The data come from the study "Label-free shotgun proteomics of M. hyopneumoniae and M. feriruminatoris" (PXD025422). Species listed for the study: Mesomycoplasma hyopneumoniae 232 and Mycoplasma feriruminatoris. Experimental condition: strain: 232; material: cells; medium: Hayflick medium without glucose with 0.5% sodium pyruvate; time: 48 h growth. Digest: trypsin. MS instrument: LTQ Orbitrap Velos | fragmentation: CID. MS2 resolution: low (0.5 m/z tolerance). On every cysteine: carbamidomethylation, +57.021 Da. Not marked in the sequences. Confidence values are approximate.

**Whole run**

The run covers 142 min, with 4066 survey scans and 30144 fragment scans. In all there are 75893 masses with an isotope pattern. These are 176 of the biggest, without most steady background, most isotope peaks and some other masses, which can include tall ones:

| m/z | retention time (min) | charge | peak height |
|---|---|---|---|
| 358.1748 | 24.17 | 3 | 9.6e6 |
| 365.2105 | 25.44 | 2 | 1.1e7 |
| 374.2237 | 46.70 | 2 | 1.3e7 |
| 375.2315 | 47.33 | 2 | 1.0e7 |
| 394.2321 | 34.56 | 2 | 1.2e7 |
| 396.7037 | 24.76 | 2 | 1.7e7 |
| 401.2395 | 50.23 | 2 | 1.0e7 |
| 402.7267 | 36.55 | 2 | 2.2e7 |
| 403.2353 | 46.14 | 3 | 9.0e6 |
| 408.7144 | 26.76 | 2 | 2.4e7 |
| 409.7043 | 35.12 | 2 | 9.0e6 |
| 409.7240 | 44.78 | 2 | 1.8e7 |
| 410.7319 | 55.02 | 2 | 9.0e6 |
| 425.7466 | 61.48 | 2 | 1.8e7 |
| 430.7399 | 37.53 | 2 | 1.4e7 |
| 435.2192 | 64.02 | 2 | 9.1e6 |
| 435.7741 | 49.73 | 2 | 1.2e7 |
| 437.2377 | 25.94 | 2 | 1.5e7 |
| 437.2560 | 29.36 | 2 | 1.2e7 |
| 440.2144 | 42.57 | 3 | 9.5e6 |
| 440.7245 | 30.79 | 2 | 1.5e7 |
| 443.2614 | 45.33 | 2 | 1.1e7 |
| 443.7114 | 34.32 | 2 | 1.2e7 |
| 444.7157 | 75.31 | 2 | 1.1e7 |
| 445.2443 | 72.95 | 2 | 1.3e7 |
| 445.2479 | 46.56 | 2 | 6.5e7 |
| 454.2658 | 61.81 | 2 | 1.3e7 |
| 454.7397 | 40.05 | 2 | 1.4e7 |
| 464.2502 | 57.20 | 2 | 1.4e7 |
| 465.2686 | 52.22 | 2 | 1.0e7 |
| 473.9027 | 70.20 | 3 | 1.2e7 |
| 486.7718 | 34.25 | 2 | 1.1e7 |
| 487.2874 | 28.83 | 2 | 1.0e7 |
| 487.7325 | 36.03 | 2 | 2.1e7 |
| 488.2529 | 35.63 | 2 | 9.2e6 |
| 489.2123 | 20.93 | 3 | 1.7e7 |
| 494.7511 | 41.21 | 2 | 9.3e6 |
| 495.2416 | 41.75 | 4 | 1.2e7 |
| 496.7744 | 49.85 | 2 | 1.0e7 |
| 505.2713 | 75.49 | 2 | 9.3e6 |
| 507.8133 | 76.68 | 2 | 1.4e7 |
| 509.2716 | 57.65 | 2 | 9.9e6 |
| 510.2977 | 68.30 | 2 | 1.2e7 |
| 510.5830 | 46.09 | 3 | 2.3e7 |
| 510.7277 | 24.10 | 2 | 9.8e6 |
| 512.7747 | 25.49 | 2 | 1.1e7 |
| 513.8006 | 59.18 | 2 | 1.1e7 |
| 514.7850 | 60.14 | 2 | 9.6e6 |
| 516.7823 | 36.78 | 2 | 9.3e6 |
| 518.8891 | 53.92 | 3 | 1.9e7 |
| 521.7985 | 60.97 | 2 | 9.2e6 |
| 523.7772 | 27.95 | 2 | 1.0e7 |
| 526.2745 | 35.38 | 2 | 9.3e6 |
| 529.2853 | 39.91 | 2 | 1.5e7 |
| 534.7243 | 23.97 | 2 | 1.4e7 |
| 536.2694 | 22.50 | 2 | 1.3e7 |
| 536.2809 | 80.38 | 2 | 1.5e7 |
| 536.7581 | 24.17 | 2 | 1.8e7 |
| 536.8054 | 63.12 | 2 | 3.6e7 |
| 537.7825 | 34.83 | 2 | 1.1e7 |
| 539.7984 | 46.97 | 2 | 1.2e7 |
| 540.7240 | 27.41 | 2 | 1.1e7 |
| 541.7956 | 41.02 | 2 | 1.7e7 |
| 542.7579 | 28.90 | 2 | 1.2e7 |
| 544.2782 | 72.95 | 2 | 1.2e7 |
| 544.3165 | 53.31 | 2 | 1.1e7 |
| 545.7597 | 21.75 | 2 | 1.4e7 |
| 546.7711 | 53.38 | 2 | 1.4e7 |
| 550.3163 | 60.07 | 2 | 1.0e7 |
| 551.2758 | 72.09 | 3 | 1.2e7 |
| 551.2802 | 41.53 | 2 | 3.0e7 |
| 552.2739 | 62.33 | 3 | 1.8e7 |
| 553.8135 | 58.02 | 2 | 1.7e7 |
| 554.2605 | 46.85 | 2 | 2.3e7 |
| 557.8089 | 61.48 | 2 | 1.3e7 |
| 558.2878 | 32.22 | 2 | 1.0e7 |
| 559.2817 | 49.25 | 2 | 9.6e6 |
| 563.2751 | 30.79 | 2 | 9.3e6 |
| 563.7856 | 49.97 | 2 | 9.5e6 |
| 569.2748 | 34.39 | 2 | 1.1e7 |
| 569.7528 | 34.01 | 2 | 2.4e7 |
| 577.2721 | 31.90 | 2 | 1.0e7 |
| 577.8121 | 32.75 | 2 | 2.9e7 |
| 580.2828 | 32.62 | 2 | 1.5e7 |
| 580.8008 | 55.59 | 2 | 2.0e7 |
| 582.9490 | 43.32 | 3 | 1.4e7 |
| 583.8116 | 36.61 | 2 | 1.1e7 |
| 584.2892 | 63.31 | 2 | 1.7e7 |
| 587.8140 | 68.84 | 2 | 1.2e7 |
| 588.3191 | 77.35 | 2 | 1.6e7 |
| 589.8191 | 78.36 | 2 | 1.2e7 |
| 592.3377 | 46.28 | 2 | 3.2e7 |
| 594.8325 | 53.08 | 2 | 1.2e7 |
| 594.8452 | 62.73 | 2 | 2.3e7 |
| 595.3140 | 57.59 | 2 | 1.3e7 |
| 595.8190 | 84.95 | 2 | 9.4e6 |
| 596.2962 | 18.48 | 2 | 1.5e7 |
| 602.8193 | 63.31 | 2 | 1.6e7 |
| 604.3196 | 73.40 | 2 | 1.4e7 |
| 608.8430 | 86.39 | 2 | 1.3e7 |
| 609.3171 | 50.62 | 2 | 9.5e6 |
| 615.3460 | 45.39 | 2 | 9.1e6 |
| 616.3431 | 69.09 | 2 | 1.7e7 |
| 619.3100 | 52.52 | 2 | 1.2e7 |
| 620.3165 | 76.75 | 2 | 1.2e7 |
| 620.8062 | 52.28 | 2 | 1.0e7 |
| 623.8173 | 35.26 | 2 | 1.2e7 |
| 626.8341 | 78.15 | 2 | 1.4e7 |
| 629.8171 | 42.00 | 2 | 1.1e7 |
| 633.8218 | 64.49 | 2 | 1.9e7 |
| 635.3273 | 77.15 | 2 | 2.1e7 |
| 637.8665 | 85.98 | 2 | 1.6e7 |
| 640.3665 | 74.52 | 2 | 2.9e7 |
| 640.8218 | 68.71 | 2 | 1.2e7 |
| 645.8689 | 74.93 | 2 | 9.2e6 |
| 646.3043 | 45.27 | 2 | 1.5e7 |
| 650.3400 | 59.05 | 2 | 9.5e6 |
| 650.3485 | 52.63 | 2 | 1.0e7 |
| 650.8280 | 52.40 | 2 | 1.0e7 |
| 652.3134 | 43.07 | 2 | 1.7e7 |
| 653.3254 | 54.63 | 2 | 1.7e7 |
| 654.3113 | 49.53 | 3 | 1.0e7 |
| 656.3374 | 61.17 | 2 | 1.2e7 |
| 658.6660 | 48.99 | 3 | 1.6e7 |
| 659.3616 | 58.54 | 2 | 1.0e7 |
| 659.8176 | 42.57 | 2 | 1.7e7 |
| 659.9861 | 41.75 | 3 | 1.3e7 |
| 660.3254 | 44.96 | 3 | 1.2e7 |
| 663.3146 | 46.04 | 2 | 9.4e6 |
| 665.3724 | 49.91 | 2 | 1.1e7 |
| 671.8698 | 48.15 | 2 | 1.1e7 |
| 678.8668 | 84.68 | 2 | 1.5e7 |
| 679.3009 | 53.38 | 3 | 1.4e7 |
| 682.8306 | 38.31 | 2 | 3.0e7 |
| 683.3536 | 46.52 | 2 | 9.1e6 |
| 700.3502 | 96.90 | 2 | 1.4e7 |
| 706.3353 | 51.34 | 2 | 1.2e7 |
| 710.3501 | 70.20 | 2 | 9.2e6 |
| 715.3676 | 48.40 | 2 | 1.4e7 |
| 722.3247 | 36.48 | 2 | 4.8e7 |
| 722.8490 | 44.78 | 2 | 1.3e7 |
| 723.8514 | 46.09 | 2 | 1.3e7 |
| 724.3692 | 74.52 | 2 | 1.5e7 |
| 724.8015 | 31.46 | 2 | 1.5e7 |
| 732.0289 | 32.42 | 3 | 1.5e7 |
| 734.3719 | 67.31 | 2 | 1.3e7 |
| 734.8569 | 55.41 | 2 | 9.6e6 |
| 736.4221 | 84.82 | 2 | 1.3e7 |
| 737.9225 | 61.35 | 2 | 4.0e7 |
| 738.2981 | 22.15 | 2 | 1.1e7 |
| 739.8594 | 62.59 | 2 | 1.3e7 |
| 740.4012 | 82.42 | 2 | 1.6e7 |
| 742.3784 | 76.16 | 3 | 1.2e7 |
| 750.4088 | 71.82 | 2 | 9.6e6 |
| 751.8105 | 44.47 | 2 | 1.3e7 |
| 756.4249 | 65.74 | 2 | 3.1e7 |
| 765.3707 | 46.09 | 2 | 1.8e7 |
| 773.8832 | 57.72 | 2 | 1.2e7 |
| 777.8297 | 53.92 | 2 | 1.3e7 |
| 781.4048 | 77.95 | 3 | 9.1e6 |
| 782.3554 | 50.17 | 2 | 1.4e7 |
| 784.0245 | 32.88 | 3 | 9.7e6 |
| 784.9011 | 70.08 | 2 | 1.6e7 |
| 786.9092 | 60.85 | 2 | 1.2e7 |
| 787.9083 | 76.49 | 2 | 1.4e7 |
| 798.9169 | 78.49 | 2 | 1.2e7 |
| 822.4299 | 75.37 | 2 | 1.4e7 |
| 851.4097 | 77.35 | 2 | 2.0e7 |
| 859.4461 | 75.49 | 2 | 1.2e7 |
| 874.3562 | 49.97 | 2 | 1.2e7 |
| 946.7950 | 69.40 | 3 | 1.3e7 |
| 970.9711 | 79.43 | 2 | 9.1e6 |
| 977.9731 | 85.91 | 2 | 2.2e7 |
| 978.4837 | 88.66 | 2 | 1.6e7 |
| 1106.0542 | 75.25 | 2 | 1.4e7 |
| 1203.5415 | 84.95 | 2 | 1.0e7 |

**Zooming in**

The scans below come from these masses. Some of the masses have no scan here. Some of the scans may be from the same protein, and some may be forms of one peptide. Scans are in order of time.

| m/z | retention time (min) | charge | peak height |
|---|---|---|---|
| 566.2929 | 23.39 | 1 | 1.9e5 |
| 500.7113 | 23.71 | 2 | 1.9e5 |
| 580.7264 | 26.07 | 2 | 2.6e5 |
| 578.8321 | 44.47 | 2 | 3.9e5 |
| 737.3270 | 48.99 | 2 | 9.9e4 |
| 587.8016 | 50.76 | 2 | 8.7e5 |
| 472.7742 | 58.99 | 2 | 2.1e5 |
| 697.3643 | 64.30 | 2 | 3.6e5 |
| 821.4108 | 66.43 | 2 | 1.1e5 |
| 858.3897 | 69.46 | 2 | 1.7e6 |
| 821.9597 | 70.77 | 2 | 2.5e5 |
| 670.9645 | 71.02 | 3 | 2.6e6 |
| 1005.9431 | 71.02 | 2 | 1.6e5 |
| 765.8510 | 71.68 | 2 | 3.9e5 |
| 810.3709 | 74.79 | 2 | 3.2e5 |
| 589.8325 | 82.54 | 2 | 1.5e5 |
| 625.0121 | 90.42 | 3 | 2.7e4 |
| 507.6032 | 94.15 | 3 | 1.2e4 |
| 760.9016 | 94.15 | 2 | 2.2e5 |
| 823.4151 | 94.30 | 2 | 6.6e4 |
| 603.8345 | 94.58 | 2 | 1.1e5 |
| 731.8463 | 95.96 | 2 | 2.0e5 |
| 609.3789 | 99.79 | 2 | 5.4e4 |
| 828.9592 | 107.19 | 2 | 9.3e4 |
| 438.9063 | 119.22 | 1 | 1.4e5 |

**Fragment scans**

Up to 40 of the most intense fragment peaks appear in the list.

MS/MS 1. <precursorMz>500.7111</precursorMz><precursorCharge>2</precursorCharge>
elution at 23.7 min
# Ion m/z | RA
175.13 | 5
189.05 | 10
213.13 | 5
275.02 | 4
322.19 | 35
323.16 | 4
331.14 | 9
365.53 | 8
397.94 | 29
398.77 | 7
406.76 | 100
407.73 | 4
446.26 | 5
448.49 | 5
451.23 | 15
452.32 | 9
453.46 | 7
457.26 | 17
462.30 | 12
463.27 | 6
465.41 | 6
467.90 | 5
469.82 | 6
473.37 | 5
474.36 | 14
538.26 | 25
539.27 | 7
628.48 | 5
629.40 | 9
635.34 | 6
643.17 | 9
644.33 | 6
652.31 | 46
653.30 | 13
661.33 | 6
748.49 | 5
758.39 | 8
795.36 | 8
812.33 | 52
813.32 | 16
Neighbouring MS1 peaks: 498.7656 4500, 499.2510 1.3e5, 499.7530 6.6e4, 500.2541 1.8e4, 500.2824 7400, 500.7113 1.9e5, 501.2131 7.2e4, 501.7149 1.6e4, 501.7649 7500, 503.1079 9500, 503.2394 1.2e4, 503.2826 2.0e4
Ion assignments:
175.13 → y1
189.05 → b2
322.19 → y2
331.14 → b3-H2O
406.76 → y6(2+)
446.26 → b4-NH3
451.23 → y3
457.26 → y7(2+)
538.26 → y4
539.27 → y4 M+1
635.34 → y5-NH3
652.31 → y5
653.30 → y5 M+1
661.33 → b6-H2O
795.36 → y6-NH3
812.33 → y6
813.32 → y6 M+1
Best candidate: STCNSEFR, high
Source protein: 50S ribosomal protein L31 (rpmE, Q600K0, Mesomycoplasma hyopneumoniae)

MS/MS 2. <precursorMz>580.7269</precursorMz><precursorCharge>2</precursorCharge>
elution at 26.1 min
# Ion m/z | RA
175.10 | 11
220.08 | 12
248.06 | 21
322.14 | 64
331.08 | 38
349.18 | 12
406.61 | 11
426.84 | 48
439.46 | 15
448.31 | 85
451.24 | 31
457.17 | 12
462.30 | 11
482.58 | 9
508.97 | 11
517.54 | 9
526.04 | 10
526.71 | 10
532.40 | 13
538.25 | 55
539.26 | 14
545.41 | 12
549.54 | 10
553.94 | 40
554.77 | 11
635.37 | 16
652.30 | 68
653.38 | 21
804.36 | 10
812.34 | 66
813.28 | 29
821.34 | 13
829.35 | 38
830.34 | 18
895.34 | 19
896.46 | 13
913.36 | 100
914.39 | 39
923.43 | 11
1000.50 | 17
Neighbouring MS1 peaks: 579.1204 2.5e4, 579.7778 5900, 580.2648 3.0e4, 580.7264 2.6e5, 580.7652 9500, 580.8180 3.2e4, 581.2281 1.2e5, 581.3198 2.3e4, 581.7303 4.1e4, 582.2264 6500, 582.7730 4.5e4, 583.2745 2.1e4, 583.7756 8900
Against scan 1, the neutral mass is about 160.03 Da heavier. The peaks in common include that scan's y1, y2, y3, y4, y5, y6, y6(2+) and y7(2+). Shifted by that mass: scan 1's b2 to 349.18 (b3 here).
Ion assignments:
175.10 → y1
220.08 → a2
248.06 → b2
322.14 → y2
331.08 → b3-H2O
349.18 → b3
406.61 → y6(2+)
451.24 → y3
457.17 → y7(2+)
538.25 → y4
539.26 → y4 M+1
635.37 → y5-NH3
652.30 → y5
653.38 → y5 M+1
812.34 → y6
813.28 → y6 M+1
821.34 → b7-H2O
895.34 → y7-H2O
896.46 → y7-H2O M+1
913.36 → y7
914.39 → y7 M+1
1000.50 → y8
Best candidate: CSTCNSEFR, high
Source protein: 50S ribosomal protein L31 (rpmE, Q600K0, Mesomycoplasma hyopneumoniae)

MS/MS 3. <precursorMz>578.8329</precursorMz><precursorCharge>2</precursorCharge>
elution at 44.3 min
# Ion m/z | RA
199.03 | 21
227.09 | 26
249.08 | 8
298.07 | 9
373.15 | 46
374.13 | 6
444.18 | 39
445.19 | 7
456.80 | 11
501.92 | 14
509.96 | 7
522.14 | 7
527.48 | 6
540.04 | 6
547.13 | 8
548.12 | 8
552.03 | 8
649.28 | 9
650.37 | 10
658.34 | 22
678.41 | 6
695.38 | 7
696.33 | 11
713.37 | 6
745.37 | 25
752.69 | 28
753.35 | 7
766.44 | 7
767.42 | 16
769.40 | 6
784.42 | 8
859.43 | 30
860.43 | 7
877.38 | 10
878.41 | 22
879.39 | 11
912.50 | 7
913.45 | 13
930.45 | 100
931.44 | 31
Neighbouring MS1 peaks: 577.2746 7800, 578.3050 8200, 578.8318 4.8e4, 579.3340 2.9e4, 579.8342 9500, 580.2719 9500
Ion assignments:
199.03 → a2
227.09 → b2
298.07 → b3
373.15 → y3
374.13 → y3 M+1
444.18 → y4
445.19 → y4 M+1
456.80 → y9-H2O(2+)
658.34 → y6
695.38 → b7-H2O
696.33 → b7-NH3
713.37 → b7
745.37 → y7
766.44 → b8-H2O
767.42 → b8-NH3
784.42 → b8
859.43 → y8
860.43 → y8 M+1
912.50 → y9-H2O
913.45 → y9-NH3
930.45 → y9
931.44 → y9 M+1
Best candidate: LLANSTIAPEK, high
Source protein: Arginine--tRNA ligase (argS, Q602D8, Mesomycoplasma hyopneumoniae)

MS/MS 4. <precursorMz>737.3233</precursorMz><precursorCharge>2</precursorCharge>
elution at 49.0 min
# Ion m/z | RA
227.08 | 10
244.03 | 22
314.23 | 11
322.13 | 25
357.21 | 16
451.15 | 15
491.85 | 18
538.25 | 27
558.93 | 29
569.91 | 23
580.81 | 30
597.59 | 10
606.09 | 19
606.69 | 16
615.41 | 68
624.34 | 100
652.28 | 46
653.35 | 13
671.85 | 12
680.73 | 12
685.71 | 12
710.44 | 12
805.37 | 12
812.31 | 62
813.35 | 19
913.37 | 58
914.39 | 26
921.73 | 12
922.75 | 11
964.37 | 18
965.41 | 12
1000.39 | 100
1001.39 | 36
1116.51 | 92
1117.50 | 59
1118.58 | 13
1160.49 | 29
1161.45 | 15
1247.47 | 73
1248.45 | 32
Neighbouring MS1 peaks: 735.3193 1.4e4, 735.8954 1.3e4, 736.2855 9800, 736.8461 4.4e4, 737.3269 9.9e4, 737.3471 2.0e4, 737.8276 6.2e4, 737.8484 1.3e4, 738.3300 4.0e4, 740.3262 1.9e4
Compared with scan 2, this peptide measures about 313.19 Da heavier. Shared peaks include scan 2's y2, y3, y4, y5, y6, y7 and y8.
Ion assignments:
227.08 → b2
314.23 → b3
322.13 → y2
451.15 → y3
491.85 → y8-H2O(2+)
538.25 → y4
580.81 → y9(2+)
615.41 → y10-H2O(2+)
624.34 → y10(2+)
652.28 → y5
653.35 → y5 M+1
671.85 → y11-H2O(2+)
680.73 → y11(2+)
812.31 → y6
813.35 → y6 M+1
913.37 → y7
914.39 → y7 M+1
1000.39 → y8
1001.39 → y8 M+1
1160.49 → y9
1161.45 → y9 M+1
1247.47 → y10
1248.45 → y10 M+1
Best candidate: LLSCSTCNSEFR, high
Source protein: 50S ribosomal protein L31 (rpmE, Q600K0, Mesomycoplasma hyopneumoniae)

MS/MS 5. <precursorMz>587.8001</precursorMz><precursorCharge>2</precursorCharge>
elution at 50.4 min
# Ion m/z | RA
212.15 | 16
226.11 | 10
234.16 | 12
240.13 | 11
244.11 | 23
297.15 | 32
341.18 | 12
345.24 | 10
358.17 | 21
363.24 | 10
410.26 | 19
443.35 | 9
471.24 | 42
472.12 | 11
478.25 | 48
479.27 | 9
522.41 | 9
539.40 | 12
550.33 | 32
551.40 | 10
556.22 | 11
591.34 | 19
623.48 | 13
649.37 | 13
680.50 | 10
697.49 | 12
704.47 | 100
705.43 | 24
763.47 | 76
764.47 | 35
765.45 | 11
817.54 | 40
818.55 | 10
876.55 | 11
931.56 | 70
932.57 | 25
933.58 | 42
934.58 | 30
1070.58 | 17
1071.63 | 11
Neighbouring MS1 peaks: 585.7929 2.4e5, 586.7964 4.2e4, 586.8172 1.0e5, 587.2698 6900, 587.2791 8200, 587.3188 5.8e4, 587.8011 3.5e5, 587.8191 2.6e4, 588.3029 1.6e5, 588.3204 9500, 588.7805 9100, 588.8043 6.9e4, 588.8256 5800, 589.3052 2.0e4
Ion assignments:
226.11 → b2-H2O
234.16 → y2
244.11 → b2
341.18 → b3-NH3
345.24 → y3-H2O
358.17 → b3
363.24 → y3
443.35 → a4
471.24 → b4
472.12 → b4 M+1
478.25 → y4
479.27 → y4 M+1
591.34 → y5
697.49 → b6
704.47 → y6
705.43 → y6 M+1
817.54 → y7
818.55 → y7 M+1
931.56 → y8
932.57 → y8 M+1
Best candidate: NENLIIDESK, high
Source protein: Arginine--tRNA ligase (argS, Q602D8, Mesomycoplasma hyopneumoniae)

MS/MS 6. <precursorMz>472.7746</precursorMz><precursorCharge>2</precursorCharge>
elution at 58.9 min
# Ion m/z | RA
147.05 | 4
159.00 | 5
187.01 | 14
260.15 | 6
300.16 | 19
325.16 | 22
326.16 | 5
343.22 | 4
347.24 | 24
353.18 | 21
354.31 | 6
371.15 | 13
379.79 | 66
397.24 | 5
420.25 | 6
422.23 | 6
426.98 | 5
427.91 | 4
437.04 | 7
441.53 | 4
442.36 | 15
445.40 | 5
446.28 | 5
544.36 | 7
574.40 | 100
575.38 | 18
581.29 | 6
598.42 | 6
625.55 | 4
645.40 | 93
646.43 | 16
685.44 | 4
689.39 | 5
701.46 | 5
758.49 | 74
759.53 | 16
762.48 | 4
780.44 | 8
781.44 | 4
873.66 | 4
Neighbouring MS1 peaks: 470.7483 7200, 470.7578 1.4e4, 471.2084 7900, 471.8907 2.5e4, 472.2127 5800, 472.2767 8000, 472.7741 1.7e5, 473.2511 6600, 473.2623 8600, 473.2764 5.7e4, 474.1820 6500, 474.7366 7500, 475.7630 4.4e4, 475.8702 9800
Ion assignments:
147.05 → y1
159.00 → a2
187.01 → b2
260.15 → y2
300.16 → b3
343.22 → a4
347.24 → y3
353.18 → b4-H2O
354.31 → b4-H2O M+1
371.15 → b4
379.79 → y7(2+)
442.36 → y4-H2O
574.40 → y5
575.38 → y5 M+1
581.29 → b6-NH3
598.42 → b6
645.40 → y6
646.43 → y6 M+1
685.44 → b7
758.49 → y7
759.53 → y7 M+1
780.44 → b8-H2O
873.66 → y8
Best candidate: ADLANLSIK, high
Source protein: Arginine--tRNA ligase (argS, Q602D8, Mesomycoplasma hyopneumoniae)

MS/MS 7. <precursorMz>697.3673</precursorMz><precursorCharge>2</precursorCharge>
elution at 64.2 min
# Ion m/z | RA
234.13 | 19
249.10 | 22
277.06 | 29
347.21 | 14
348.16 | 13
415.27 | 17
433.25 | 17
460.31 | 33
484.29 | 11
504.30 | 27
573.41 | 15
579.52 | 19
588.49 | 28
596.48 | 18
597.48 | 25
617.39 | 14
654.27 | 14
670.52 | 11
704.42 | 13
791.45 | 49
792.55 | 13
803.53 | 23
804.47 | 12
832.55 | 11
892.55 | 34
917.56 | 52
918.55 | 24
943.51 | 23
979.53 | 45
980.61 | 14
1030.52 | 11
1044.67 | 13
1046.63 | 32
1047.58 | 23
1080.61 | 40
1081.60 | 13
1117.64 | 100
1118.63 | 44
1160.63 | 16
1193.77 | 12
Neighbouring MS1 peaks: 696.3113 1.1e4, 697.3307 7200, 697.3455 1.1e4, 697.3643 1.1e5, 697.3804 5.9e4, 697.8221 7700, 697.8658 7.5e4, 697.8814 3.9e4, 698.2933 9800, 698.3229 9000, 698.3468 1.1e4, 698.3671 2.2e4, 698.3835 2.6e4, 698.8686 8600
Ion assignments:
234.13 → y2
249.10 → a2
277.06 → b2
347.21 → y3
348.16 → b3
460.31 → y4
573.41 → y5
803.53 → y7
804.47 → y7 M+1
917.56 → y8
918.55 → y8 M+1
1030.52 → b9-NH3
1046.63 → y9
1117.64 → y10
1118.63 → y10 M+1
1160.63 → b10
Best candidate: FEAENETILISK, high
Source protein: Arginine--tRNA ligase (argS, Q602D8, Mesomycoplasma hyopneumoniae)

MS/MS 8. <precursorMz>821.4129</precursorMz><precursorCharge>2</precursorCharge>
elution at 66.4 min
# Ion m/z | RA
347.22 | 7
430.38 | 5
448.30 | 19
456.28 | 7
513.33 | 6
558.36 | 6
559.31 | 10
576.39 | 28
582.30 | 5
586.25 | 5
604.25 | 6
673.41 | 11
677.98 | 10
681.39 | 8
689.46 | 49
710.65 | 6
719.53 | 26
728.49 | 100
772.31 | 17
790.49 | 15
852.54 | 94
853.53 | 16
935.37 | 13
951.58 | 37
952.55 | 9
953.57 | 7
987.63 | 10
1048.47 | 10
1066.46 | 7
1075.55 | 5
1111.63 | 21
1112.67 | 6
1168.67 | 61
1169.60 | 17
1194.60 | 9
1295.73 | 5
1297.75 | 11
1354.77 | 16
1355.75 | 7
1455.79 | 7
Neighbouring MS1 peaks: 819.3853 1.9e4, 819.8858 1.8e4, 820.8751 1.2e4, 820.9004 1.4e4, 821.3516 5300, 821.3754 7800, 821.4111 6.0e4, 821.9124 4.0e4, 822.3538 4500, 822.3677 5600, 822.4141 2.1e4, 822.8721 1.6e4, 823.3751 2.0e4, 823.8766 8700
Ion assignments:
347.22 → y3
430.38 → y4-H2O
448.30 → y4
456.28 → b5-H2O
513.33 → b6-H2O
558.36 → y5-H2O
559.31 → y5-NH3
576.39 → y5
673.41 → b7-H2O
677.98 → y12(2+)
689.46 → y6
719.53 → y13-H2O(2+)
728.49 → y13(2+)
772.31 → b8-H2O
790.49 → b8
852.54 → y7
853.53 → y7 M+1
935.37 → b9-H2O
951.58 → y8
952.55 → y8 M+1
1048.47 → b10-H2O
1066.46 → b10
1111.63 → y9
1112.67 → y9 M+1
1168.67 → y10
1169.60 → y10 M+1
1194.60 → b11
1295.73 → b12
1297.75 → y11
1354.77 → y12
1355.75 → y12 M+1
1455.79 → y13
Best candidate: SVTGEGCVYLQTSLK, high

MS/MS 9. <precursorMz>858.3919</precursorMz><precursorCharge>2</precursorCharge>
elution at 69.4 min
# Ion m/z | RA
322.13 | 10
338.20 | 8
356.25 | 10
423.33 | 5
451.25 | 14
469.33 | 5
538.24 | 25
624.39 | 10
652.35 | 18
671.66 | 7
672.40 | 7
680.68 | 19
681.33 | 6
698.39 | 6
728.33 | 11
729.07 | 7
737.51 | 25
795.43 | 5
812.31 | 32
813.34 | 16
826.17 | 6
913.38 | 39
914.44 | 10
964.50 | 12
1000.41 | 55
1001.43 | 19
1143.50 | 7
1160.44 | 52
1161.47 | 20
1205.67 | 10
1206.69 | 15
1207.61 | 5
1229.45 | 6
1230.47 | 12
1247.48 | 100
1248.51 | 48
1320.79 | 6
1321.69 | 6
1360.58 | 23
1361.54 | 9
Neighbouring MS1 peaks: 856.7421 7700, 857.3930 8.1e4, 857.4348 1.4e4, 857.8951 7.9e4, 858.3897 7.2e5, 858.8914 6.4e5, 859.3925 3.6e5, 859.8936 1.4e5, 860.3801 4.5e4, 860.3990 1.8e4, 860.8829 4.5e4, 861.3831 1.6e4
Against scan 4, the neutral mass is about 242.14 Da heavier. Shared peaks include that scan's y5, y6, y7, y8, y9, y10, y10(2+) and y11(2+). Shifted by that mass: that scan's b2 to 469.33 (b4 here).
Ion assignments:
322.13 → y2
338.20 → b3-H2O
356.25 → b3
451.25 → y3 or b4-H2O
469.33 → b4
538.24 → y4
624.39 → y10(2+)
652.35 → y5
680.68 → y11(2+)
698.39 → b6-H2O
728.33 → y12-H2O(2+)
737.51 → y12(2+)
795.43 → y6-NH3
812.31 → y6
813.34 → y6 M+1
913.38 → y7
914.44 → y7 M+1
1000.41 → y8
1001.43 → y8 M+1
1143.50 → y9-NH3
1160.44 → y9
1229.45 → y10-H2O
1230.47 → y10-NH3
1247.48 → y10
1248.51 → y10 M+1
1360.58 → y11
1361.54 → y11 M+1
Best candidate: ELLLSCSTCNSEFR, high
Source protein: 50S ribosomal protein L31 (rpmE, Q600K0, Mesomycoplasma hyopneumoniae)

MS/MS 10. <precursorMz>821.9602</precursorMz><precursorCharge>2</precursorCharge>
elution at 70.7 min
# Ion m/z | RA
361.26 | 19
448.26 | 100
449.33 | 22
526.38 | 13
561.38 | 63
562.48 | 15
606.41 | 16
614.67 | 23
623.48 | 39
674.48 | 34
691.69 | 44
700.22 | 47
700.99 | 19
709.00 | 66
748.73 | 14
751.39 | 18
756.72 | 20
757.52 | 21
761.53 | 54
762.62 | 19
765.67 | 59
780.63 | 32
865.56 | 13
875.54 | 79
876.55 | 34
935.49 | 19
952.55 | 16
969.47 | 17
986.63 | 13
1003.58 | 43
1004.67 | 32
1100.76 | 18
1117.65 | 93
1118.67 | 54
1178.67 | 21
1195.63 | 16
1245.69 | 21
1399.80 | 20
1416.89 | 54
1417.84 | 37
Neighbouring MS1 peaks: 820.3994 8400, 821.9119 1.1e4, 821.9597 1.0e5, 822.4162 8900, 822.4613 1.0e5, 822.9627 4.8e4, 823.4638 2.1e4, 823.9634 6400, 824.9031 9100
Ion assignments:
361.26 → y3
448.26 → y4
449.33 → y4 M+1
526.38 → b5
561.38 → y5
562.48 → y5 M+1
623.48 → y11(2+)
674.48 → y6
709.00 → y13(2+)
751.39 → b7-NH3
761.53 → y7
762.62 → y7 M+1
765.67 → y14(2+)
875.54 → y8
876.55 → y8 M+1
952.55 → b9-NH3
969.47 → b9
986.63 → y9-NH3
1003.58 → y9
1004.67 → y9 M+1
1117.65 → y10
1118.67 → y10 M+1
1178.67 → b11-NH3
1195.63 → b11
1245.69 → y11
1399.80 → y13-NH3
1416.89 → y13
1417.84 → y13 M+1
Best candidate: IIGNQNQNSLLSLTK, high
Source protein: Arginine--tRNA ligase (argS, Q602D8, Mesomycoplasma hyopneumoniae)

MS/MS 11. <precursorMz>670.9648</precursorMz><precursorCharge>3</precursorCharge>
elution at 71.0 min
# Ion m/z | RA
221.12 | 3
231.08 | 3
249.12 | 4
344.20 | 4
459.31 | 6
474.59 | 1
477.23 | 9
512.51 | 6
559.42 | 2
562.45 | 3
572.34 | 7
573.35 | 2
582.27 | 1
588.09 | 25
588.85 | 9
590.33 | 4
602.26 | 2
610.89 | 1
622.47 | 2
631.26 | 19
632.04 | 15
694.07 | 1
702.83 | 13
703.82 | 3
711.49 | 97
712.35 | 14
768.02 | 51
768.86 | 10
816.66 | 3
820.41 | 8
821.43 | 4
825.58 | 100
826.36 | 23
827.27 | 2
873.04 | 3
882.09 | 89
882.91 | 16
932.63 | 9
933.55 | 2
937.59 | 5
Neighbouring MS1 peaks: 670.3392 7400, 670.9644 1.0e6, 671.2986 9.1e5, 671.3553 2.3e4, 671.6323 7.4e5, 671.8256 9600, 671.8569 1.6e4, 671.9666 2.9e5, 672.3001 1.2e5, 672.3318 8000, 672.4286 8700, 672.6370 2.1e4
Ion assignments:
221.12 → a2
231.08 → b2-H2O
249.12 → b2
344.20 → b3-H2O
459.31 → b4-H2O
477.23 → b4
512.51 → y13(3+)
559.42 → y9(2+)
572.34 → b5-H2O
573.35 → b5-H2O M+1
588.09 → y10(2+)
590.33 → b5
631.26 → y11(2+)
711.49 → y12(2+)
768.02 → y13(2+)
820.41 → y7
821.43 → y7 M+1
825.58 → y14(2+)
873.04 → y15-H2O(2+)
882.09 → y15(2+)
932.63 → y16(2+)
Best candidate: FTIDICSGCHPQFTGDR, high
Source protein: 50S ribosomal protein L31 (rpmE, Q600K0, Mesomycoplasma hyopneumoniae)

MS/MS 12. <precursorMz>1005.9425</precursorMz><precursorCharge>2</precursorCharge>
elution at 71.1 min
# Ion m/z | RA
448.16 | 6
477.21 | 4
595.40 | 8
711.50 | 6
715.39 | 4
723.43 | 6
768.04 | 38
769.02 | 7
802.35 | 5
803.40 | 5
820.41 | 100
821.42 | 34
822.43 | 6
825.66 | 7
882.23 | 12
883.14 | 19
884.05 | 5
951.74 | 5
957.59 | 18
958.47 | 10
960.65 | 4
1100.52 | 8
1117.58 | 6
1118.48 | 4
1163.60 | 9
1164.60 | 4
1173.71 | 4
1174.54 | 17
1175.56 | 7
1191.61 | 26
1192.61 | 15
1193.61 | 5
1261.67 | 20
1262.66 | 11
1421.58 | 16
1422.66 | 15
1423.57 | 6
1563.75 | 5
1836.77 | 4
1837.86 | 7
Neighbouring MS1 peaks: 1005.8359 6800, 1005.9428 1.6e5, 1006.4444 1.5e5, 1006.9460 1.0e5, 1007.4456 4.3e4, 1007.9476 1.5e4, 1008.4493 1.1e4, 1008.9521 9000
The same neutral mass as scan 11, in a different charge state and at about the same time. Recurring here: scan 11's b4, y7, y12(2+), y13(2+), y14(2+) and y15(2+).
Ion assignments:
448.16 → y4
477.21 → b4
595.40 → y5
711.50 → y12(2+)
723.43 → y6
768.04 → y13(2+)
802.35 → y7-H2O
820.41 → y7
821.42 → y7 M+1
825.66 → y14(2+)
882.23 → y15(2+)
957.59 → y8
958.47 → y8 M+1
1100.52 → y9-NH3
1117.58 → y9
1118.48 → y9 M+1
1163.60 → a10
1173.71 → b10-H2O
1174.54 → y10
1175.56 → y10 M+1
1191.61 → b10
1192.61 → b10 M+1
1261.67 → y11
1262.66 → y11 M+1
1421.58 → y12
1422.66 → y12 M+1
1563.75 → b13
1836.77 → b16
Best candidate: FTIDICSGCHPQFTGDR, high
Source protein: 50S ribosomal protein L31 (rpmE, Q600K0, Mesomycoplasma hyopneumoniae)

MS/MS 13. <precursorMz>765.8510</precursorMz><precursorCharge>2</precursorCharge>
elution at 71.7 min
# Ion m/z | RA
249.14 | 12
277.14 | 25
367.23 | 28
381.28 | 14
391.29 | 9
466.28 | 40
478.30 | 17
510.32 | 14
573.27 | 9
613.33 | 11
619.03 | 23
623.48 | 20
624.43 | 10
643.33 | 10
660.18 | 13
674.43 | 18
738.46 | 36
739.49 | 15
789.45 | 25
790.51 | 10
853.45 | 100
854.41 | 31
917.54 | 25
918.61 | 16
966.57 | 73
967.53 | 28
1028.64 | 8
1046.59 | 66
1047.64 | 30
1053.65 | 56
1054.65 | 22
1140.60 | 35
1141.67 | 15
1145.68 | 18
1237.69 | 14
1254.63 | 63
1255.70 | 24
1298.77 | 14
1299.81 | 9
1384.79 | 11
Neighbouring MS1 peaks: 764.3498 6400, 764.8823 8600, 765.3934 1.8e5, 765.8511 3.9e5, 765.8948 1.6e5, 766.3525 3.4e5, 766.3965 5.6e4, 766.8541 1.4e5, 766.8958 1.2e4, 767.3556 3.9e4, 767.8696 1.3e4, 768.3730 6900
Ion assignments:
249.14 → a2
277.14 → b2
381.28 → y3
391.29 → b3
478.30 → b4
510.32 → y4
619.03 → y11-H2O(2+)
623.48 → y5
624.43 → y5 M+1
738.46 → y6
739.49 → y6 M+1
853.45 → y7
854.41 → y7 M+1
966.57 → y8
967.53 → y8 M+1
1053.65 → y9
1054.65 → y9 M+1
1140.60 → y10
1141.67 → y10 M+1
1237.69 → y11-NH3
1254.63 → y11
1255.70 → y11 M+1
1384.79 → b12
Best candidate: FENSSLDDLEAYK, high
Source protein: Arginine--tRNA ligase (argS, Q602D8, Mesomycoplasma hyopneumoniae)

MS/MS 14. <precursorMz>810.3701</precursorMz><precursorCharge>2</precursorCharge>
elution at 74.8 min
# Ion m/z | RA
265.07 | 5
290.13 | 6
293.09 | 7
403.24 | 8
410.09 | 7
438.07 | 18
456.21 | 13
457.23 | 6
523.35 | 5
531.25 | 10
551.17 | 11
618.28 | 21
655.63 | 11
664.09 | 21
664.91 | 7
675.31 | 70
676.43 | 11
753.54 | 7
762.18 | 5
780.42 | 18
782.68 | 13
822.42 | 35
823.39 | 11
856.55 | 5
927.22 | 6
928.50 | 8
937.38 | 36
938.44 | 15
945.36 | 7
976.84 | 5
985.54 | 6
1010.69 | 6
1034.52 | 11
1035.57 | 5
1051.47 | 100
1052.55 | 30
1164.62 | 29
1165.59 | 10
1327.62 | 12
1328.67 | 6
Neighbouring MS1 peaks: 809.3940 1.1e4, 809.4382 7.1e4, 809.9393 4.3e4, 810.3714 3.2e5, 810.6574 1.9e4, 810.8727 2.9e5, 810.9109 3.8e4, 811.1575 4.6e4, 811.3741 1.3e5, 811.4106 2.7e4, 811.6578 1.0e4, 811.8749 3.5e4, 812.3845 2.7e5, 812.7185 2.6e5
Ion assignments:
265.07 → a2
290.13 → y2
293.09 → b2
403.24 → y3
438.07 → b3-H2O
456.21 → b3
457.23 → b3 M+1
531.25 → y4
551.17 → b4-H2O
618.28 → y5
675.31 → y6
676.43 → y6 M+1
780.42 → b6-H2O
822.42 → y7
823.39 → y7 M+1
928.50 → b7-NH3
937.38 → y8
938.44 → y8 M+1
945.36 → b7
1034.52 → y9-NH3
1035.57 → y9-NH3 M+1
1051.47 → y9
1052.55 → y9 M+1
1164.62 → y10
1165.59 → y10 M+1
1327.62 → y11
1328.67 → y11 M+1
Best candidate: EYYINDFGSQIDR, high
Source protein: Arginine--tRNA ligase (argS, Q602D8, Mesomycoplasma hyopneumoniae)

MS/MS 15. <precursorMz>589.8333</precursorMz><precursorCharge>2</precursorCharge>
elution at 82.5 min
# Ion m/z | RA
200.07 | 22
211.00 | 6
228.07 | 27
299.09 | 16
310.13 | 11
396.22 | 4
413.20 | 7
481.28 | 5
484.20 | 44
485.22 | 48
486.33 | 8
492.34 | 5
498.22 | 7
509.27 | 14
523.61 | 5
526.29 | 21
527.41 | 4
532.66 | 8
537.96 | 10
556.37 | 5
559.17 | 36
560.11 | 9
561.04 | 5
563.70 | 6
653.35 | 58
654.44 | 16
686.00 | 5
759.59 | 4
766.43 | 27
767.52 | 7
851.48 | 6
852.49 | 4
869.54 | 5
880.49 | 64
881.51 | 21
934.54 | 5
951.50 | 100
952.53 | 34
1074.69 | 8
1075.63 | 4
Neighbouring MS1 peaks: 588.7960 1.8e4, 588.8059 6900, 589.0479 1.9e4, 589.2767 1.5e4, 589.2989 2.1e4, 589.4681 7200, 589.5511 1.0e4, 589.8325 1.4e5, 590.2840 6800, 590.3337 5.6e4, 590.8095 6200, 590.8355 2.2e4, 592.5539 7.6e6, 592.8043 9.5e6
Ion assignments:
200.07 → a2
211.00 → b2-NH3
228.07 → b2
299.09 → b3
310.13 → y2
396.22 → b4-NH3
413.20 → b4
498.22 → a5
509.27 → b5-NH3
526.29 → b5
527.41 → b5 M+1
556.37 → y4
653.35 → y5
654.44 → y5 M+1
766.43 → y6
767.52 → y6 M+1
851.48 → b8-H2O
869.54 → b8
880.49 → y7
881.51 → y7 M+1
934.54 → y8-NH3
951.50 → y8
952.53 → y8 M+1
Best candidate: NLANLPFVYK, high
Source protein: Arginine--tRNA ligase (argS, Q602D8, Mesomycoplasma hyopneumoniae)

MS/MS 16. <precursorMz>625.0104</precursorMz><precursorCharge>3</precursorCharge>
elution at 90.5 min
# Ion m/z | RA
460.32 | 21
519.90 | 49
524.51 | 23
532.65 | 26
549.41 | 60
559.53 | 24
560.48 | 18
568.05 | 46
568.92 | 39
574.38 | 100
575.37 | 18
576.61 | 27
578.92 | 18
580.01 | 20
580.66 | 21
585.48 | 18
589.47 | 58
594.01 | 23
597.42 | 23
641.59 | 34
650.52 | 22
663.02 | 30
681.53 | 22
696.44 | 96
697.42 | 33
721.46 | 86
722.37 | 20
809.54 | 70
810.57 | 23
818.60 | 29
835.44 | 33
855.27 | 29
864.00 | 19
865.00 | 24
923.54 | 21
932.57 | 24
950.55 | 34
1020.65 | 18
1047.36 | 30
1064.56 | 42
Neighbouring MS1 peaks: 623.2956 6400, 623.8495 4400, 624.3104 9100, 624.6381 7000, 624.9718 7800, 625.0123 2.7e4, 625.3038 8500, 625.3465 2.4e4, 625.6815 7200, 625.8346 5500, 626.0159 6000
Ion assignments:
460.32 → y4
519.90 → b9(2+)
532.65 → y9(2+)
549.41 → b5
568.05 → b10-H2O(2+)
574.38 → y5
575.37 → y5 M+1
589.47 → y10(2+)
641.59 → b11-H2O(2+)
650.52 → b11(2+)
663.02 → y11(2+)
696.44 → b6
697.42 → b6 M+1
721.46 → y6
722.37 → y6 M+1
809.54 → b7
810.57 → b7 M+1
835.44 → y7
864.00 → b15(2+) or y15-H2O(2+)
923.54 → b8
950.55 → y8
1020.65 → b9-H2O
1064.56 → y9
Best candidate: KPPLLFLNDNFNALEK, high
Source protein: Uncharacterized protein (mhp419, Q600N6, Mesomycoplasma hyopneumoniae)

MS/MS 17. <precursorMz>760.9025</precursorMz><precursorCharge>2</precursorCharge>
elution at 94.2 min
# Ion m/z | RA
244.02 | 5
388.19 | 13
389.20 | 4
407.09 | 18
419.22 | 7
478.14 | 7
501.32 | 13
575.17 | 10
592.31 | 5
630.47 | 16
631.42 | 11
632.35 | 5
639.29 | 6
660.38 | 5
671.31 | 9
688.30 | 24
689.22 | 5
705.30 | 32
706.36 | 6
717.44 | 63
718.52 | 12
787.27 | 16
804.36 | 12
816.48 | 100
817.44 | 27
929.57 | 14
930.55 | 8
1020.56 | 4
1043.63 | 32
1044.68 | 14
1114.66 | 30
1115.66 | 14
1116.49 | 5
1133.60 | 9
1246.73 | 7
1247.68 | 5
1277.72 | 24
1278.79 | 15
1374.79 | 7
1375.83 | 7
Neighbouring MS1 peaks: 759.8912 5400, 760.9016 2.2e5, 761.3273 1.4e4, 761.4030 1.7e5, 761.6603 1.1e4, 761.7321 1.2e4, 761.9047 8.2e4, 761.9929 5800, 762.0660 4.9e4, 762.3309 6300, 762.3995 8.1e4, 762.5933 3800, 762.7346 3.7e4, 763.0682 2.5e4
Ion assignments:
244.02 → b2
388.19 → y3
407.09 → b3
478.14 → b4
501.32 → y4
575.17 → b5-NH3
592.31 → b5
630.47 → y5
639.29 → y11(2+)
688.30 → b6-NH3
689.22 → b6-NH3 M+1
705.30 → b6
706.36 → b6 M+1
717.44 → y6
718.52 → y6 M+1
787.27 → b7-NH3
804.36 → b7
816.48 → y7
817.44 → y7 M+1
929.57 → y8
930.55 → y8 M+1
1020.56 → b9
1043.63 → y9
1044.68 → y9 M+1
1114.66 → y10
1115.66 → y10 M+1
1133.60 → b10
1246.73 → b11
1247.68 → b11 M+1
1277.72 → y11
1278.79 → y11 M+1
1374.79 → b12
1375.83 → b12 M+1
Best candidate: NEYANIVSEIIQK, high
Source protein: Arginine--tRNA ligase (argS, Q602D8, Mesomycoplasma hyopneumoniae)

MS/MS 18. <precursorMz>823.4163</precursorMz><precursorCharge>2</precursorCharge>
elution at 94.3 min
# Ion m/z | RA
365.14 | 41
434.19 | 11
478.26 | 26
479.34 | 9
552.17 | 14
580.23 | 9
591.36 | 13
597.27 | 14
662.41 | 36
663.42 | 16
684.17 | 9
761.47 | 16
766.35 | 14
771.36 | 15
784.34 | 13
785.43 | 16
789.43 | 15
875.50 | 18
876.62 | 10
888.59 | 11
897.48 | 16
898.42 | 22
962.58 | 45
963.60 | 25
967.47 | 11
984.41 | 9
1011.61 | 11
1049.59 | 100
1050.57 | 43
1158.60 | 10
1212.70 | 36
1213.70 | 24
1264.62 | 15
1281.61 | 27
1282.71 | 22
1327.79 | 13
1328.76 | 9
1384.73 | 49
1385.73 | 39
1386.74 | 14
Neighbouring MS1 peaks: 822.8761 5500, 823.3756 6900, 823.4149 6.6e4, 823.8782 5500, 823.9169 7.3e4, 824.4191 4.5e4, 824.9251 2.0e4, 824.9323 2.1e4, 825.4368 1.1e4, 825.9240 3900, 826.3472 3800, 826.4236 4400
Ion assignments:
365.14 → y3
434.19 → b4
478.26 → y4
479.34 → y4 M+1
580.23 → b5-NH3
591.36 → y5
597.27 → b5
662.41 → y6
663.42 → y6 M+1
684.17 → b6
761.47 → y7
766.35 → y14(2+)
771.36 → b7
875.50 → y8
876.62 → y8 M+1
962.58 → y9
963.60 → y9 M+1
967.47 → b9-NH3
984.41 → b9
1049.59 → y10
1050.57 → y10 M+1
1212.70 → y11
1213.70 → y11 M+1
1264.62 → b12-NH3
1281.61 → b12
1282.71 → b12 M+1
1327.79 → y12
1328.76 → y12 M+1
1384.73 → y13
1385.73 → y13 M+1
Best candidate: NFGDYSSNVALIFAK, high
Source protein: Arginine--tRNA ligase (argS, Q602D8, Mesomycoplasma hyopneumoniae)

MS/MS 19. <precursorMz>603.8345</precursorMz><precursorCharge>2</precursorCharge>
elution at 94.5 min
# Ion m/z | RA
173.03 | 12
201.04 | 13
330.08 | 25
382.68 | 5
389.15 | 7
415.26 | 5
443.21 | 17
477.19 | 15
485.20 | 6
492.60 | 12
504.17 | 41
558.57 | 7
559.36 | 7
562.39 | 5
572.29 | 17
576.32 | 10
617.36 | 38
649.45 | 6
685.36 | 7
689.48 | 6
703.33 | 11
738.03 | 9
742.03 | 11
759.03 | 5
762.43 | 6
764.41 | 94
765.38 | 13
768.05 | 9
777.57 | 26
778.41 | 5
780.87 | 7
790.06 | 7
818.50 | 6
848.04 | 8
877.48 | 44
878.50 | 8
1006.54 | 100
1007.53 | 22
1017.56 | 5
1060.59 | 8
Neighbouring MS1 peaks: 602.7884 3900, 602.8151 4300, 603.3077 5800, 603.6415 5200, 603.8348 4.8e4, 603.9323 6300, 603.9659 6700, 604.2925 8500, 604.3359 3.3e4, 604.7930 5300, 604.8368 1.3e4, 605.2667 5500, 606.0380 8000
Ion assignments:
173.03 → a2
201.04 → b2
330.08 → b3
382.68 → y6(2+)
389.15 → y3
415.26 → a4
443.21 → b4
504.17 → y4
562.39 → a5
572.29 → b5-H2O
617.36 → y5
685.36 → b6-H2O
703.33 → b6
764.41 → y6
765.38 → y6 M+1
818.50 → b7
877.48 → y7
878.50 → y7 M+1
1006.54 → y8
1007.53 → y8 M+1
1060.59 → b9
Best candidate: SIEIFLDEIK, high
Source protein: Arginine--tRNA ligase (argS, Q602D8, Mesomycoplasma hyopneumoniae)

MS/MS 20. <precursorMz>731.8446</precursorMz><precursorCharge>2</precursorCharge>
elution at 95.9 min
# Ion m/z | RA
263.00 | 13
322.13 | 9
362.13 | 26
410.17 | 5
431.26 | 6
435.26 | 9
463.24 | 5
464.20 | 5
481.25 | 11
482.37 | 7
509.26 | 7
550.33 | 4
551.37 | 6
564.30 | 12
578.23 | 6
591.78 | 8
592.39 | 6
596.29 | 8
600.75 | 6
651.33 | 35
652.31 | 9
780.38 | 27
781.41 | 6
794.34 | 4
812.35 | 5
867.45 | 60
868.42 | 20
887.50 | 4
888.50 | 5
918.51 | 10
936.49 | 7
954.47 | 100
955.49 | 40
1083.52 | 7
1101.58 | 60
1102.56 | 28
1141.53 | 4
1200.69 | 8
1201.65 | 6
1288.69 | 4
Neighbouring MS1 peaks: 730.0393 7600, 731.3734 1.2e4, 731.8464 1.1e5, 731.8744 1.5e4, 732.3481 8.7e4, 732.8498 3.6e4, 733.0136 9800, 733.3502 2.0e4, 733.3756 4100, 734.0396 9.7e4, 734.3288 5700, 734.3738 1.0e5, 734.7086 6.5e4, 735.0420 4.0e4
Ion assignments:
263.00 → b2
322.13 → y2
362.13 → b3
435.26 → y3
481.25 → a4
509.26 → b4
551.37 → y9(2+)
564.30 → y4
578.23 → b5-H2O
591.78 → y10-H2O(2+)
596.29 → b5
600.75 → y10(2+)
651.33 → y5
652.31 → y5 M+1
780.38 → y6
781.41 → y6 M+1
794.34 → b7-H2O
812.35 → b7
867.45 → y7
868.42 → y7 M+1
936.49 → y8-H2O
954.47 → y8
955.49 → y8 M+1
1083.52 → y9-H2O
1101.58 → y9
1102.56 → y9 M+1
1141.53 → b10
1200.69 → y10
1201.65 → y10 M+1
1288.69 → b11
Best candidate: FDVFSSESELFR, high
Source protein: Arginine--tRNA ligase (argS, Q602D8, Mesomycoplasma hyopneumoniae)

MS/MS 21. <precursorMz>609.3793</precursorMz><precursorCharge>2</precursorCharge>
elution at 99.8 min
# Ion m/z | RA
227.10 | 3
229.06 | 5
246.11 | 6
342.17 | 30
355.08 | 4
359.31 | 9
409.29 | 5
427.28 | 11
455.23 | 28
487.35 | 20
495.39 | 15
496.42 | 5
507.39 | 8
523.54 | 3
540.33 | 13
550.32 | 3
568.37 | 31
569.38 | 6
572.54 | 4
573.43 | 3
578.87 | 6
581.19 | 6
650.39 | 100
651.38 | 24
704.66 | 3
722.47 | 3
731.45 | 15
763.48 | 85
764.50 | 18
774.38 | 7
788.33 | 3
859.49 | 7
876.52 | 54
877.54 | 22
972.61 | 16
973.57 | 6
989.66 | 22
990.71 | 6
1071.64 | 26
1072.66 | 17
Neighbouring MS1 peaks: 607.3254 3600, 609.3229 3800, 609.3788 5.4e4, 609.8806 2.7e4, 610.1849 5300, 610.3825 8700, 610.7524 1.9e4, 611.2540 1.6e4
Ion assignments:
246.11 → y2
342.17 → b3
359.31 → y3
427.28 → a4
455.23 → b4
487.35 → y4
495.39 → y8(2+)
540.33 → a5
550.32 → b5-H2O
568.37 → b5
569.38 → b5 M+1
650.39 → y5
651.38 → y5 M+1
731.45 → b6
763.48 → y6
764.50 → y6 M+1
876.52 → y7
877.54 → y7 M+1
972.61 → b8
973.57 → b8 M+1
989.66 → y8
990.71 → y8 M+1
1071.64 → b9
1072.66 → b9 M+1
Best candidate: LDILLYQLVK, high
Source protein: Arginine--tRNA ligase (argS, Q602D8, Mesomycoplasma hyopneumoniae)

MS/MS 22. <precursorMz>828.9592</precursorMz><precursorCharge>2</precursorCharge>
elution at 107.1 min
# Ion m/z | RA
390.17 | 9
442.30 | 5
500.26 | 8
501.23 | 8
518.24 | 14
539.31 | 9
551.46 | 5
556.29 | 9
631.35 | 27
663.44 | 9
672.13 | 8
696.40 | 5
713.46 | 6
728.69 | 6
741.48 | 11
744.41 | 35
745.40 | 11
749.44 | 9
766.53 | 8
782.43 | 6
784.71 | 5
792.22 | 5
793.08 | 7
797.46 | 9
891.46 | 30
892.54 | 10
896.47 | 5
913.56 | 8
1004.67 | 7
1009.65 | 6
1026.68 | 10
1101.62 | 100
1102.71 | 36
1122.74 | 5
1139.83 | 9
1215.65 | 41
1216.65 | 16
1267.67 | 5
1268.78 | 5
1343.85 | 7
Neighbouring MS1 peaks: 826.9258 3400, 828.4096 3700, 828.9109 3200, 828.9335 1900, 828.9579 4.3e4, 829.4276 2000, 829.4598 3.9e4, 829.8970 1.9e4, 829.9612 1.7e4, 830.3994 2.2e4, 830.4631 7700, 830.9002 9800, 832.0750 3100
Ion assignments:
390.17 → y3
442.30 → b4
500.26 → y4-H2O
501.23 → y4-NH3
518.24 → y4
539.31 → b5-NH3
551.46 → y9(2+)
556.29 → b5
631.35 → y5
744.41 → y6
745.40 → y6 M+1
749.44 → b7-NH3
766.53 → b7
891.46 → y7
892.54 → y7 M+1
896.47 → b8-NH3
913.56 → b8
1004.67 → y8
1009.65 → b9-NH3
1026.68 → b9
1101.62 → y9
1102.71 → y9 M+1
1122.74 → b10-NH3
1139.83 → b10
1215.65 → y10
1216.65 → y10 M+1
1267.67 → b11
1343.85 → y11
Best candidate: ISLQNPLFLIQYAH, high
Source protein: Arginine--tRNA ligase (argS, Q602D8, Mesomycoplasma hyopneumoniae)

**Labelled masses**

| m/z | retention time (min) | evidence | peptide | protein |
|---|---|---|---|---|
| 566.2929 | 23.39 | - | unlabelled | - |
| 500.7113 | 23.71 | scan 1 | STCNSEFR | rpmE |
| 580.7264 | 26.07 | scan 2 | CSTCNSEFR | rpmE |
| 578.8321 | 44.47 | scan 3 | LLANSTIAPEK | argS |
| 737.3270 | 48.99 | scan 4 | LLSCSTCNSEFR | rpmE |
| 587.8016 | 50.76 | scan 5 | NENLIIDESK | argS |
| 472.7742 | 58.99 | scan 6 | ADLANLSIK | argS |
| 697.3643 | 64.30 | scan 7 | FEAENETILISK | argS |
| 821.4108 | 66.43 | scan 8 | SVTGEGCVYLQTSLK | - |
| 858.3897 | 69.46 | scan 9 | ELLLSCSTCNSEFR | rpmE |
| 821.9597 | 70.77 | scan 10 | IIGNQNQNSLLSLTK | argS |
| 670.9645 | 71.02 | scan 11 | FTIDICSGCHPQFTGDR | rpmE |
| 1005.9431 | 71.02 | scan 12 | FTIDICSGCHPQFTGDR | rpmE |
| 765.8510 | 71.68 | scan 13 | FENSSLDDLEAYK | argS |
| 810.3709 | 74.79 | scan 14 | EYYINDFGSQIDR | argS |
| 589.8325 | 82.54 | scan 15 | NLANLPFVYK | argS |
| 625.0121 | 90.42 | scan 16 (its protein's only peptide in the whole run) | KPPLLFLNDNFNALEK | mhp419 (rests on one peptide) |
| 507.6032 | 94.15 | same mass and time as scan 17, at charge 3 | NEYANIVSEIIQK | argS |
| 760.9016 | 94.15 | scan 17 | NEYANIVSEIIQK | argS |
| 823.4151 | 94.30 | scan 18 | NFGDYSSNVALIFAK | argS |
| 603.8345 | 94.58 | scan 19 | SIEIFLDEIK | argS |
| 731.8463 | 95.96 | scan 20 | FDVFSSESELFR | argS |
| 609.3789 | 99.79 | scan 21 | LDILLYQLVK | argS |
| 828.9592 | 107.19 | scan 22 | ISLQNPLFLIQYAH | argS |
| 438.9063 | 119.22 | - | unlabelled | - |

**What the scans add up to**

- Scans 1, 2, 4, 9, 11 and 12: 5 peptides of 50S ribosomal protein L31 (rpmE, Q600K0, Mesomycoplasma hyopneumoniae). These scans cover residues 11-24 and 32-48 of its 73 residues.
- Scans 3, 5, 6, 7, 10, 13, 14, 15, 17, 18, 19, 20, 21 and 22: 14 peptides of Arginine--tRNA ligase (argS, Q602D8, Mesomycoplasma hyopneumoniae). These scans cover residues 15-24, 32-46, 88-100, 154-166, 209-221, 227-257, 264-273, 351-360, 415-428, 434-444, 448-459 and 499-513 of its 534 residues.